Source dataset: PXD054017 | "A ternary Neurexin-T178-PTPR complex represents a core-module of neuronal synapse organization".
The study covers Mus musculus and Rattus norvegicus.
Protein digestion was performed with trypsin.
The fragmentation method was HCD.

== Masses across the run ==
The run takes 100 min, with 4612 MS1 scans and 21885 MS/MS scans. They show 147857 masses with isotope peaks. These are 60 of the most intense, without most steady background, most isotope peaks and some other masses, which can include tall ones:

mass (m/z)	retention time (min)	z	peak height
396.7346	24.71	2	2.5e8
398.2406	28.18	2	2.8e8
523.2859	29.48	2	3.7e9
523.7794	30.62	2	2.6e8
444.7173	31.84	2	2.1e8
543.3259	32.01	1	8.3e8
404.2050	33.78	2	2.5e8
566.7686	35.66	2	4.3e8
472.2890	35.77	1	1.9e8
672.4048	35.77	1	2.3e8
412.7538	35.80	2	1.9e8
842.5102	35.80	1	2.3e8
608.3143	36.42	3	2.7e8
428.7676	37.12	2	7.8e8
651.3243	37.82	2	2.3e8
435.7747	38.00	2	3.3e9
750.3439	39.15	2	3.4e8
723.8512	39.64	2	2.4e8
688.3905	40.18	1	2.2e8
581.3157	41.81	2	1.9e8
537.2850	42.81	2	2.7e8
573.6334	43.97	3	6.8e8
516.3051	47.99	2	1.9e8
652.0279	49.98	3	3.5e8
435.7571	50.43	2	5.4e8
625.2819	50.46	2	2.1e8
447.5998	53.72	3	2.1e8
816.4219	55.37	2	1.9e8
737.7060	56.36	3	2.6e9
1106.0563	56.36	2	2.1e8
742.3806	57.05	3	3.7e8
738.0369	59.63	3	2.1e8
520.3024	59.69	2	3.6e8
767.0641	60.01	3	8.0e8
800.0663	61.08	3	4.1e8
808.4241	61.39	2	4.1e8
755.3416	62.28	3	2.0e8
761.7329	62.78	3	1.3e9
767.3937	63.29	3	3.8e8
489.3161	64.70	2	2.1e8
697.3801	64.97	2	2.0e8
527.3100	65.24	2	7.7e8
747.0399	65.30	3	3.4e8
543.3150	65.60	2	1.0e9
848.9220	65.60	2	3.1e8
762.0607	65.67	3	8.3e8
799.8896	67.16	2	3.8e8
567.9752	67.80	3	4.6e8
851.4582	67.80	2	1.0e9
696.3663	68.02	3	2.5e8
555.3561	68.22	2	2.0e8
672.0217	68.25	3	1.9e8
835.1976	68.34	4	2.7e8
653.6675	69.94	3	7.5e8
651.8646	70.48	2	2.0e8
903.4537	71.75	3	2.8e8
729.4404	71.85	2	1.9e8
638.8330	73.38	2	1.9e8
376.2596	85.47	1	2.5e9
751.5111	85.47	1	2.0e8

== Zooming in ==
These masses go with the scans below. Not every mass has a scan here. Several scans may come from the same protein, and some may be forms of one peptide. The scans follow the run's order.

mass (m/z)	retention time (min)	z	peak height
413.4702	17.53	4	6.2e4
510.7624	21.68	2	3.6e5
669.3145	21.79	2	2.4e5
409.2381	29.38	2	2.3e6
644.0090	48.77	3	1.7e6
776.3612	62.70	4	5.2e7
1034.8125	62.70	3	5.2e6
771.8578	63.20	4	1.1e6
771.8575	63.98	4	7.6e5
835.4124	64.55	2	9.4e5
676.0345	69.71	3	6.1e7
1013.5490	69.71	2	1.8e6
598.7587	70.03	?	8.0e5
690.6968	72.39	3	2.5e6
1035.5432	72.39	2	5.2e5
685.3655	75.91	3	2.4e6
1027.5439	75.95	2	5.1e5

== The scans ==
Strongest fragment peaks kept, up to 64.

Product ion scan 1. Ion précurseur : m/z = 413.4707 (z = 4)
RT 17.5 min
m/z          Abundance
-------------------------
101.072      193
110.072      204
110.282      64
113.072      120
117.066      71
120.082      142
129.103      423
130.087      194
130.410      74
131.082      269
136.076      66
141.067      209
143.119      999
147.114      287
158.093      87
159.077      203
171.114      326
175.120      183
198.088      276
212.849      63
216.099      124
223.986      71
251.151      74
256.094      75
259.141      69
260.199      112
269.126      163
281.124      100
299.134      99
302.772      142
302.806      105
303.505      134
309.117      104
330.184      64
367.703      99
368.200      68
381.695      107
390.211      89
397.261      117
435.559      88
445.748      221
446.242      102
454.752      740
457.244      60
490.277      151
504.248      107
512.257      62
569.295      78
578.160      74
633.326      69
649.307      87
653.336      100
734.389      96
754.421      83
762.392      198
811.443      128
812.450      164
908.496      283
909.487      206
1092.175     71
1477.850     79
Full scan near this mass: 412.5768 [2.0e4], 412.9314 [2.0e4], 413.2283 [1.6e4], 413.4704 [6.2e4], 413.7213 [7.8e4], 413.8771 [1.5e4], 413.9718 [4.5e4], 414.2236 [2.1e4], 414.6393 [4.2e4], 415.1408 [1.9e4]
Putative IDs:
1. AVGTQGSAAPGNKDHLK 99%
Source protein: Transmembrane protein 41B (Tmem41b, Q5FVN2, Rattus norvegicus)
Explained peaks: [(101.072, "immonium Q"), (110.072, "immonium H"), (129.103, "y1-H2O"), (130.087, "y1-NH3"), (131.082, "int GT-CO"), (141.067, "int GT-H2O"), (143.119, "a2"), (147.114, "y1"), (159.077, "int GT"), (171.114, "b2"), (198.088, "int GSA-H2O"), (216.099, "int GSA"), (251.151, "int HL"), (260.199, "y2"), (269.126, "int PGN"), (303.505, "y8(3+)"), (397.261, "y3"), (445.748, "y8-H2O(2+)"), (446.242, "y8-NH3(2+)"), (454.752, "y8(2+)"), (457.244, "b5"), (490.277, "y9(2+)"), (569.295, "y11(2+)"), (649.307, "int PGNKDH"), (653.336, "y13-NH3(2+)"), (754.421, "y6"), (811.443, "y7"), (908.496, "y8")]

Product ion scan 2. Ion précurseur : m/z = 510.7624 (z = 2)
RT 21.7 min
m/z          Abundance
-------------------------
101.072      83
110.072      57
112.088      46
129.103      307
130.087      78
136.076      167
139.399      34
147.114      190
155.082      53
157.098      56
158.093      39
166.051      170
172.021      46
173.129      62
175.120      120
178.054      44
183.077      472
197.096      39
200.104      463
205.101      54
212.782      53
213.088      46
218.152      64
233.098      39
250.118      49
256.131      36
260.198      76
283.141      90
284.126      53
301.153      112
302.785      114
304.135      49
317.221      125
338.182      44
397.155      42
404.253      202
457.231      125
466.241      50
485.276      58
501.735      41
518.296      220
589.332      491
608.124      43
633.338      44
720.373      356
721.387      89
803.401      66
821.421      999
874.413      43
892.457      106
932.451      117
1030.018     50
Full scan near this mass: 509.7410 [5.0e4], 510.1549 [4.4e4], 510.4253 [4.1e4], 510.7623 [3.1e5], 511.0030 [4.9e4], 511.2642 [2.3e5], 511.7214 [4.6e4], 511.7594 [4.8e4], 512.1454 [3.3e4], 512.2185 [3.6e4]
Putative IDs:
1. AQTMANSGIK 99%
Source protein: Aminoacyl tRNA synthase complex-interacting multifunctional protein 1 (Aimp1, P31230, Mus musculus)
Explained peaks: [(101.072, "immonium Q"), (129.103, "y1-H2O"), (130.087, "y1-NH3"), (147.114, "y1"), (183.077, "b2-NH3"), (200.104, "b2"), (205.101, "int TM-CO"), (233.098, "int TM"), (260.198, "y2"), (283.141, "b3-H2O"), (284.126, "b3-NH3"), (301.153, "b3"), (304.135, "int TMA"), (317.221, "y3"), (404.253, "y4"), (466.241, "y9-H2O(2+)"), (518.296, "y5"), (589.332, "y6"), (720.373, "y7"), (821.421, "y8"), (874.413, "b9"), (932.451, "y9-NH3")]

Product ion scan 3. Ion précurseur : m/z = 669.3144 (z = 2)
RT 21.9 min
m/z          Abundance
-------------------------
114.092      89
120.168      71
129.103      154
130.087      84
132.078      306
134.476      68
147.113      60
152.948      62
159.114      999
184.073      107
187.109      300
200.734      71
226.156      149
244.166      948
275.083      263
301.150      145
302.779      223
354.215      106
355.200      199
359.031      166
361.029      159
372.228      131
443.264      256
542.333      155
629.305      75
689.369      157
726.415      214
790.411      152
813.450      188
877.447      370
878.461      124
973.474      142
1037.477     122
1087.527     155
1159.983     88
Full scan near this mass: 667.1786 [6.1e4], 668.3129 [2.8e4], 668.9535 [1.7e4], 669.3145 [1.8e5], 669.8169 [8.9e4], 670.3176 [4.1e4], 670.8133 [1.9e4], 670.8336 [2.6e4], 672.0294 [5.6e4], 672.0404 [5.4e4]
Putative IDs:
1. SVNC[Carbamidomethyl]STM[Oxidation]VAQPK 99%
Source protein: Septin (Septin7, A2VCW8, Rattus norvegicus)
Explained peaks: [(129.103, "y1-H2O"), (130.087, "y1-NH3"), (147.113, "y1"), (159.114, "a2"), (187.109, "b2"), (226.156, "y2-H2O"), (244.166, "y2"), (275.083, "int NC[Carbamidomethyl]"), (301.150, "b3"), (354.215, "y3-H2O"), (355.200, "y3-NH3"), (372.228, "y3"), (443.264, "y4"), (542.333, "y5"), (689.369, "y6"), (726.415, "y7-CH4SO"), (790.411, "y7"), (813.450, "y8-CH4SO"), (877.447, "y8"), (973.474, "y9-CH4SO"), (1037.477, "y9"), (1087.527, "y10-CH4SO")]

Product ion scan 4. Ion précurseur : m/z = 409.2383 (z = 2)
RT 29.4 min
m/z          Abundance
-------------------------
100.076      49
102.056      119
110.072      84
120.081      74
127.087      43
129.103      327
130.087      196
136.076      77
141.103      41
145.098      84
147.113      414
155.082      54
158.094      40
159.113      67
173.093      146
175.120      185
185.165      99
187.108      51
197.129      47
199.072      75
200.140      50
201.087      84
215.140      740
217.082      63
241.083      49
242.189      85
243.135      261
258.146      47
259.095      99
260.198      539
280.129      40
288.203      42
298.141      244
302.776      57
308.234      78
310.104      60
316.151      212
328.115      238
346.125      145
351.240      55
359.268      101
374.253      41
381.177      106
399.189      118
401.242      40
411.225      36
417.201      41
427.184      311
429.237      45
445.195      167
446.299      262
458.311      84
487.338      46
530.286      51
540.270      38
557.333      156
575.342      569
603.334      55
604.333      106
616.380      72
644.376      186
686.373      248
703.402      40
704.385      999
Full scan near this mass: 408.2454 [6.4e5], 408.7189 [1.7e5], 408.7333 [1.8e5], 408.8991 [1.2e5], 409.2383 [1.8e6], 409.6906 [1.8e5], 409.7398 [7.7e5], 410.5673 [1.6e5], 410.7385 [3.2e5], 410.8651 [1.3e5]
Putative IDs:
1. IEESVIK 99%
Source protein: XK-related protein 4 (Xkr4, Q5GH59, Rattus norvegicus)
Explained peaks: [(102.056, "immonium E"), (129.103, "y1-H2O"), (130.087, "y1-NH3"), (147.113, "y1"), (159.113, "int SV-CO"), (187.108, "int SV"), (199.072, "int ES-H2O"), (215.140, "a2"), (217.082, "int ES"), (241.083, "int EE-H2O"), (242.189, "y2-H2O"), (243.135, "b2"), (259.095, "int EE"), (260.198, "y2"), (298.141, "int ESV-H2O"), (316.151, "int ESV"), (328.115, "int EES-H2O"), (346.125, "int EES"), (359.268, "y3"), (429.237, "int ESVI"), (445.195, "int EESV"), (446.299, "y4"), (540.270, "b5-H2O"), (557.333, "y5-H2O"), (575.342, "y5"), (686.373, "y6-H2O"), (704.385, "y6")]

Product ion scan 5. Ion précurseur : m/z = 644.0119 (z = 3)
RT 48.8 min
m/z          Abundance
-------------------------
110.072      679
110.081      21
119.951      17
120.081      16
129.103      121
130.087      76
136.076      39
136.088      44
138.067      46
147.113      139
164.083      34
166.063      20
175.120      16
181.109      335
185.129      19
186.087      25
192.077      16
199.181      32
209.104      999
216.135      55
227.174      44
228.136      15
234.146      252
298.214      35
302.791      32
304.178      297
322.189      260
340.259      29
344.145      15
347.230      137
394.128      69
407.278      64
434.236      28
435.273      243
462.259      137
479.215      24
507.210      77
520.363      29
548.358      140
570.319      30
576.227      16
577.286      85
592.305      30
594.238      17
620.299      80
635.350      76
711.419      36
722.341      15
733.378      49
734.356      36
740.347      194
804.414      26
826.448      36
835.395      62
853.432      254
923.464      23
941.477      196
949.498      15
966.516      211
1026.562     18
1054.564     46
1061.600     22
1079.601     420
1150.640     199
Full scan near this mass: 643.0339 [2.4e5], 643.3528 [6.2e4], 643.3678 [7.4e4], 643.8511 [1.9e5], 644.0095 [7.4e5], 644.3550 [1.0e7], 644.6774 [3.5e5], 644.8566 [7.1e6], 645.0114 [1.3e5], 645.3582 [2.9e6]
Putative IDs: not identified
Some peaks fit a peptide that may have been co-isolated: HALIIYDDLSK (2+), giving y1 147.113, b2 209.104, y2 234.146, b3 322.189, y3 347.230, b4 435.273, y4 462.259, b5 548.358, y5 577.286, b6 711.419, y6 740.347, b7 826.448, y7 853.432, b8 941.477, y8 966.516, y9 1079.601, y10 1150.640

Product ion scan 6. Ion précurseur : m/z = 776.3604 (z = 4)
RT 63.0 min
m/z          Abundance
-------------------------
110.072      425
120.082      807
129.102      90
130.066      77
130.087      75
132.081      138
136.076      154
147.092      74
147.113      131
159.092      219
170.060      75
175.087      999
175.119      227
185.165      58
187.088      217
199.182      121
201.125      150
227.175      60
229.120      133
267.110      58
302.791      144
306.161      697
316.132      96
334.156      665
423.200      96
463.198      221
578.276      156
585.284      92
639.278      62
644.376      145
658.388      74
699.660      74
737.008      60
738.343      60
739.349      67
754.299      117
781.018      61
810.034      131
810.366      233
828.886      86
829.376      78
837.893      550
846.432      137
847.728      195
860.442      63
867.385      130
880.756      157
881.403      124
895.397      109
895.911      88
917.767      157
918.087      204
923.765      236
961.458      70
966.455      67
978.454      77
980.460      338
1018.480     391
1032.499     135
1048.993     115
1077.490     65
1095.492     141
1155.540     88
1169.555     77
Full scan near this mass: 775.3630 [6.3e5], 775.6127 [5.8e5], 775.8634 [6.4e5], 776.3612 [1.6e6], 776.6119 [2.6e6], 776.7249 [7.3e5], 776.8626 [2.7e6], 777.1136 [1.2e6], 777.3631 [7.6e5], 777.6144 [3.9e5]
Putative IDs:
1. FWEVISDEHGIDPTGTYHGDSDLQLDR 98%
Source protein: Tubulin beta-5 chain (Tubb5, P99024, Mus musculus)
Explained peaks: [(110.072, "immonium H"), (120.082, "immonium F"), (136.076, "immonium Y"), (159.092, "immonium W"), (175.119, "y1"), (201.125, "int IS"), (229.120, "int EV"), (267.110, "int EH"), (306.161, "a2"), (316.132, "int WE"), (334.156, "b2"), (423.200, "int HGID"), (463.198, "b3"), (578.276, "y10(2+)"), (644.376, "y5"), (699.660, "y19(3+)"), (781.018, "y21(3+)"), (810.034, "y22(3+)"), (810.366, "y22(3+) 13C"), (828.886, "y15-H2O(2+)"), (829.376, "y15-NH3(2+)"), (837.893, "y15(2+)"), (846.432, "y7"), (847.728, "y23(3+)"), (880.756, "y24(3+)"), (895.397, "y16(2+)"), (923.765, "y25(3+)"), (961.458, "y8"), (980.460, "y18(2+)"), (1018.480, "y9"), (1048.993, "y19(2+)"), (1155.540, "y10")]

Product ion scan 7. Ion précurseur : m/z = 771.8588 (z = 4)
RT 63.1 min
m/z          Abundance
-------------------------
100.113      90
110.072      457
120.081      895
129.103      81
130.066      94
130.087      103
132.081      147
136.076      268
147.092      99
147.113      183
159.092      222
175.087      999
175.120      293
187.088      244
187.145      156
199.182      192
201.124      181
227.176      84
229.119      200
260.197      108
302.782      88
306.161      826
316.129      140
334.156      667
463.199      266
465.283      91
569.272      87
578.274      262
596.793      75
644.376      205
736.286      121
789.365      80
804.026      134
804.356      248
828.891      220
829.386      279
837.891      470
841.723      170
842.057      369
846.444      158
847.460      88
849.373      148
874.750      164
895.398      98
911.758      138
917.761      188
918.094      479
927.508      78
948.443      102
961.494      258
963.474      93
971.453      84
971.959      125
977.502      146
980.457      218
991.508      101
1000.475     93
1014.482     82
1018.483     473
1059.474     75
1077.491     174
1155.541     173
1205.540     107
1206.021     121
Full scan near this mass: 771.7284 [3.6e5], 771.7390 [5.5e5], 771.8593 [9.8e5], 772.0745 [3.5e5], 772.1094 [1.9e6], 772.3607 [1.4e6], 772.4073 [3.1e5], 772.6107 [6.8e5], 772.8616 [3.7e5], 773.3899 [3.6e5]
Putative IDs: not identified

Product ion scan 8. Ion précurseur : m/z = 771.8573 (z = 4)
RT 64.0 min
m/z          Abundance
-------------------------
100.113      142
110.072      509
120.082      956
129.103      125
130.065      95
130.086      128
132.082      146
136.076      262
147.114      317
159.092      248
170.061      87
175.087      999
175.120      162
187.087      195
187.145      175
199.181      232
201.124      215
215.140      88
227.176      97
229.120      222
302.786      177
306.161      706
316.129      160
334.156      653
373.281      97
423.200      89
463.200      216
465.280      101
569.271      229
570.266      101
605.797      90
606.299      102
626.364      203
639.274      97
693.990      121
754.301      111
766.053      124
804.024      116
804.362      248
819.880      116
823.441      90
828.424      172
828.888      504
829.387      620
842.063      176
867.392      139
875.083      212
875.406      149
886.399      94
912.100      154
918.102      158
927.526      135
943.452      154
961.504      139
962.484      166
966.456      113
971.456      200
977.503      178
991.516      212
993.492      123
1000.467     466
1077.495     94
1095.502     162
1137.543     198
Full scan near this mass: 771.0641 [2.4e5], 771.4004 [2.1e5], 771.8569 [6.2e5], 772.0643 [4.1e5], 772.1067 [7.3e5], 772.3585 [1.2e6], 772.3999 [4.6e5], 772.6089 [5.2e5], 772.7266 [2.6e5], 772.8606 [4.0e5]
Putative IDs:
1. FWEVISDEHGIDPTGTYHGDSDLQLD[Dehydrated]R 35%
2. anything else 65%
Source protein: Tubulin beta-5 chain (Tubb5, P99024, Mus musculus), if the peptide is right
Explained peaks: [(110.072, "immonium H"), (120.082, "immonium F"), (136.076, "immonium Y"), (159.092, "immonium W"), (175.120, "y1"), (201.124, "int IS"), (229.120, "int EV"), (306.161, "a2"), (316.129, "int WE"), (334.156, "b2"), (423.200, "int HGID"), (463.200, "b3"), (569.271, "y10(2+)"), (626.364, "y5"), (804.024, "y22(3+)"), (804.362, "y22(3+) 13C"), (819.880, "y15-H2O(2+)"), (828.424, "y7"), (828.888, "y15(2+)"), (829.387, "y15(2+) 13C"), (886.399, "y16(2+)"), (943.452, "y8"), (971.456, "y18(2+)"), (1000.467, "y9"), (1095.502, "y20-H2O(2+)"), (1137.543, "y10")]

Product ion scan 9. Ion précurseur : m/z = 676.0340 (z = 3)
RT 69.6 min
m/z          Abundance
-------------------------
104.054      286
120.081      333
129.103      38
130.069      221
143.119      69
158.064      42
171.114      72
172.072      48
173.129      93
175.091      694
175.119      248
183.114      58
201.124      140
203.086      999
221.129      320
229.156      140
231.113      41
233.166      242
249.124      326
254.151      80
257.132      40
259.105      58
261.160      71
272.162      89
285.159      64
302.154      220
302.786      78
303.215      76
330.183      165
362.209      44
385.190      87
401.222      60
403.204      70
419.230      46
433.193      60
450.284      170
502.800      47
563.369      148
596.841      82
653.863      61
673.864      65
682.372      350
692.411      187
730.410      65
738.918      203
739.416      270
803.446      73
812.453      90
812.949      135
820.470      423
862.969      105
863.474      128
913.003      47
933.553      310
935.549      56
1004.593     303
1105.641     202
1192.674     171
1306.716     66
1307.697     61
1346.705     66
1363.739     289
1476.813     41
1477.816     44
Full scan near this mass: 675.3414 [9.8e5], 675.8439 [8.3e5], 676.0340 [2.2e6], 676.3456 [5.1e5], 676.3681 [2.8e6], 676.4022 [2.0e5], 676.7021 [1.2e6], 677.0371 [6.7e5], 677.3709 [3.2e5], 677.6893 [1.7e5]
Putative IDs:
1. MAVTFIGNSTAIQELFKR 99%
Source protein: Tubulin beta-5 chain (Tubb5, P99024, Mus musculus)
Explained peaks: [(104.054, "immonium M"), (120.081, "immonium F"), (143.119, "int AV-CO"), (171.114, "int AV"), (172.072, "int GN"), (173.129, "int VT-CO"), (175.091, "a2"), (175.119, "y1"), (183.114, "int VT-H2O"), (201.124, "int VT"), (203.086, "b2"), (221.129, "int TF-CO"), (231.113, "int TF-H2O"), (233.166, "int FI-CO"), (249.124, "int TF"), (254.151, "int AVT-H2O"), (259.105, "int GNS"), (261.160, "int FI"), (272.162, "int AVT"), (285.159, "int IGN"), (302.154, "b3"), (303.215, "y2"), (362.209, "int TFI"), (385.190, "b4-H2O"), (403.204, "b4"), (419.230, "int AVTF"), (450.284, "y3"), (502.800, "y8(2+)"), (563.369, "y4"), (596.841, "y10(2+)"), (653.863, "y11(2+)"), (673.864, "y12-NH3(2+)"), (682.372, "y12(2+)"), (692.411, "y5"), (738.918, "y13(2+)"), (739.416, "y13(2+) 13C"), (803.446, "y6-NH3"), (812.453, "y14(2+)"), (812.949, "y14(2+) 13C"), (820.470, "y6"), (862.969, "y15(2+)"), (863.474, "y15(2+) 13C"), (933.553, "y7"), (1004.593, "y8"), (1105.641, "y9"), (1192.674, "y10"), (1306.716, "y11"), (1346.705, "y12-NH3"), (1363.739, "y12"), (1476.813, "y13"), (1477.816, "y13 13C")]

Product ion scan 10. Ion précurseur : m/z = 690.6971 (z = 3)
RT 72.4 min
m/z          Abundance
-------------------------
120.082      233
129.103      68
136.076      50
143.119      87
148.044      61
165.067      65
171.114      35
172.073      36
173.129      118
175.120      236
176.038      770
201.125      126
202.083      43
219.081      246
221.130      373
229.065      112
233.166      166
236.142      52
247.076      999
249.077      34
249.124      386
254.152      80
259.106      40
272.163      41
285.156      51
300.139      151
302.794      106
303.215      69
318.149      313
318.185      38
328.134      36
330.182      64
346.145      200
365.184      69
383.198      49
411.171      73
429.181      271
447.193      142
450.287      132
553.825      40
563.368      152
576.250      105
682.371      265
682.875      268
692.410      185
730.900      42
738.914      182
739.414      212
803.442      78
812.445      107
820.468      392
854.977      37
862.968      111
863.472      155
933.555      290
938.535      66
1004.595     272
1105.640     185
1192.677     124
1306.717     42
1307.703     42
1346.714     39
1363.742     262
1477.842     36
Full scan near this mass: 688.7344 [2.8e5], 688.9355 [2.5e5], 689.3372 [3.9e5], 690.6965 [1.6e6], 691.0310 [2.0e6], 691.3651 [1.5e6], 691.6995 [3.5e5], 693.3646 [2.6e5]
Compared with scan 9, this peptide measures about 43.99 Da heavier. Shared peaks include that scan's y9, y10, y11, y12, y12(2+), y13(2+), y14(2+) and y15(2+). Moved by the same mass: that scan's b2 to 247.076, b3 to 346.145, b4 to 447.193.
Putative IDs:
1. [Formyl]-M[Oxidation]AVTFIGNSTAIQELFKR 90%
Source protein: Tubulin beta-5 chain (Tubb5, P99024, Mus musculus)
Explained peaks: [(120.082, "immonium F"), (143.119, "int AV-CO"), (148.044, "a1"), (171.114, "int AV"), (172.073, "int GN"), (173.129, "int VT-CO"), (175.120, "y1"), (176.038, "b1"), (201.125, "int VT"), (202.083, "int NS"), (219.081, "a2"), (221.130, "int TF-CO"), (229.065, "b2-H2O"), (247.076, "b2"), (249.124, "int TF"), (254.152, "int AVT-H2O"), (259.106, "int GNS"), (272.163, "int AVT"), (285.156, "int IGN"), (303.215, "y2"), (318.149, "a3"), (318.185, "int FIG"), (328.134, "b3-H2O"), (346.145, "b3"), (429.181, "b4-H2O"), (447.193, "b4"), (450.287, "y3"), (563.368, "y4"), (576.250, "b5-H2O"), (682.371, "y12(2+)"), (682.875, "y12(2+) 13C"), (692.410, "y5"), (738.914, "y13(2+)"), (739.414, "y13(2+) 13C"), (803.442, "y6-NH3"), (812.445, "y14(2+)"), (820.468, "y6"), (862.968, "y15(2+)"), (863.472, "y15(2+) 13C"), (933.555, "y7"), (1004.595, "y8"), (1105.640, "y9"), (1192.677, "y10"), (1306.717, "y11"), (1346.714, "y12-NH3"), (1363.742, "y12")]

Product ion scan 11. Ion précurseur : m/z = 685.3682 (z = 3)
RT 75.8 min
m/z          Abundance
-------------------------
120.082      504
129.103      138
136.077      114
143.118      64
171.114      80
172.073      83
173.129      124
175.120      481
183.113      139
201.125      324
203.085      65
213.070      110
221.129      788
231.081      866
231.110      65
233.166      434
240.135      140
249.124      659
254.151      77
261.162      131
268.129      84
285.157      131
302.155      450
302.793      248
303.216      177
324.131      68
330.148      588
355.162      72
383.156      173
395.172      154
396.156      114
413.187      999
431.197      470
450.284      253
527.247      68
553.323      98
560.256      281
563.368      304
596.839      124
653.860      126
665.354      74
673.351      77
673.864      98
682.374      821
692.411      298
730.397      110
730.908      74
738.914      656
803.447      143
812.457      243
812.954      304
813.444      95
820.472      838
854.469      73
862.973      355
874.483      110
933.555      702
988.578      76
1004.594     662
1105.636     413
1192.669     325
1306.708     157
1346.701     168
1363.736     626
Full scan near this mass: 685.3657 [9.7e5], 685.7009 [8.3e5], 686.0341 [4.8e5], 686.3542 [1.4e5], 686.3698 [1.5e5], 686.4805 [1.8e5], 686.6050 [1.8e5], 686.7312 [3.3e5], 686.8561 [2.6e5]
Against scan 10, the neutral mass is about 15.99 Da lighter. Shared peaks include that scan's y9, y10, y11, y12, y12(2+), y13(2+), y14(2+) and y15(2+). Moved by the same mass: scan 10's b4 to 431.197.
Putative IDs:
1. [Formyl]-MAVTFIGNSTAIQELFKR 85%
2. anything else 15%
Source protein: Tubulin beta-5 chain (Tubb5, P99024, Mus musculus)
Explained peaks: [(120.082, "immonium F"), (143.118, "int AV-CO"), (171.114, "int AV"), (172.073, "int GN"), (173.129, "int VT-CO"), (175.120, "y1"), (183.113, "int VT-H2O"), (201.125, "int VT"), (203.085, "a2"), (213.070, "b2-H2O"), (221.129, "int TF-CO"), (231.081, "b2"), (233.166, "int FI-CO"), (249.124, "int TF"), (261.162, "int FI"), (285.157, "int IGN"), (302.155, "a3"), (303.216, "y2"), (330.148, "b3"), (413.187, "b4-H2O"), (431.197, "b4"), (450.284, "y3"), (553.323, "y9(2+)"), (560.256, "b5-H2O"), (563.368, "y4"), (596.839, "y10(2+)"), (653.860, "y11(2+)"), (673.864, "y12-NH3(2+)"), (682.374, "y12(2+)"), (692.411, "y5"), (730.397, "y13-NH3(2+)"), (738.914, "y13(2+)"), (803.447, "y6-NH3"), (812.457, "y14(2+)"), (812.954, "y14(2+) 13C"), (820.472, "y6"), (862.973, "y15(2+)"), (933.555, "y7"), (1004.594, "y8"), (1105.636, "y9"), (1192.669, "y10"), (1306.708, "y11"), (1346.701, "y12-NH3"), (1363.736, "y12")]

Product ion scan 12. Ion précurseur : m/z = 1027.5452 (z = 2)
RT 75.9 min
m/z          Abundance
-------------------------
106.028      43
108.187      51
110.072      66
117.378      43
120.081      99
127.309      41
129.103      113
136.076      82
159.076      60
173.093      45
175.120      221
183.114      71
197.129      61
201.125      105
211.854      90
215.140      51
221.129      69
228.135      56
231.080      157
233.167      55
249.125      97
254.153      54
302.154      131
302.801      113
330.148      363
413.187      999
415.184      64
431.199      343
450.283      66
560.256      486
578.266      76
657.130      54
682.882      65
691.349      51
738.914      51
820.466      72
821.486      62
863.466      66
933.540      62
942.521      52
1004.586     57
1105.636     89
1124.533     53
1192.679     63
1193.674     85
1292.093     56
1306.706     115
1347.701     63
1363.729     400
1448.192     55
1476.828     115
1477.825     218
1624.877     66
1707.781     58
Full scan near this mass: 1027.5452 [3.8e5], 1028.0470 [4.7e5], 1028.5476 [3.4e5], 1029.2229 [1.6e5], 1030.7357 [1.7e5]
Same neutral mass as scan 11, in a different charge state and at about the same time. The peaks in common include scan 11's y6, y7, y8, y9, y10, y11, y12 and y13(2+).
Putative IDs:
1. [Formyl]-MAVTFIGNSTAIQELFKR 90%
Source protein: Tubulin beta-5 chain (Tubb5, P99024, Mus musculus)
Explained peaks: [(120.081, "immonium F"), (173.093, "int TA"), (175.120, "y1"), (183.114, "int VT-H2O"), (201.125, "int VT"), (221.129, "int TF-CO"), (231.080, "b2"), (249.125, "int TF"), (302.154, "a3"), (330.148, "b3"), (413.187, "b4-H2O"), (431.199, "b4"), (450.283, "y3"), (560.256, "b5-H2O"), (578.266, "b5"), (691.349, "b6"), (738.914, "y13(2+)"), (820.466, "y6"), (933.540, "y7"), (1004.586, "y8"), (1105.636, "y9"), (1192.679, "y10"), (1193.674, "y10 13C"), (1306.706, "y11"), (1363.729, "y12"), (1476.828, "y13")]

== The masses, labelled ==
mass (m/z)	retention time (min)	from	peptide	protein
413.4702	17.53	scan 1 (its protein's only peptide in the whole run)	AVGTQGSAAPGNKDHLK	Tmem41b (rests on one peptide)
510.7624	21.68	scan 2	AQTMANSGIK	Aimp1
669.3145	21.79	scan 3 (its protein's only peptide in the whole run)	SVNC[Carbamidomethyl]STM[Oxidation]VAQPK	Septin7 (rests on one peptide)
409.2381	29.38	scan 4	IEESVIK	Xkr4
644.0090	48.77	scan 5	no label	-
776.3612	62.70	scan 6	FWEVISDEHGIDPTGTYHGDSDLQLDR	Tubb5
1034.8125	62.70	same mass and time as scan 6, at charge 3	FWEVISDEHGIDPTGTYHGDSDLQLDR	Tubb5
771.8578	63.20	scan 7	no label	-
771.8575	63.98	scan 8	FWEVISDEHGIDPTGTYHGDSDLQLD[Dehydrated]R (only a guess)	Tubb5, if the peptide is right
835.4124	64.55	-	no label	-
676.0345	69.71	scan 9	MAVTFIGNSTAIQELFKR	Tubb5
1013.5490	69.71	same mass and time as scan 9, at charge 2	MAVTFIGNSTAIQELFKR	Tubb5
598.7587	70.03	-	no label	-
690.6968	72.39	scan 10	[Formyl]-M[Oxidation]AVTFIGNSTAIQELFKR	Tubb5
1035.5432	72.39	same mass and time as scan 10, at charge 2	[Formyl]-M[Oxidation]AVTFIGNSTAIQELFKR	Tubb5
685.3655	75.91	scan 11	[Formyl]-MAVTFIGNSTAIQELFKR	Tubb5
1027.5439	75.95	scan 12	[Formyl]-MAVTFIGNSTAIQELFKR	Tubb5

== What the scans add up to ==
- Scans 6, 9, 10, 11 and 12: 2 peptides of Tubulin beta-5 chain (Tubb5, P99024, Mus musculus). These scans cover residues 20-46 and 363-380 of its 444 residues. Scan 8 may belong here too.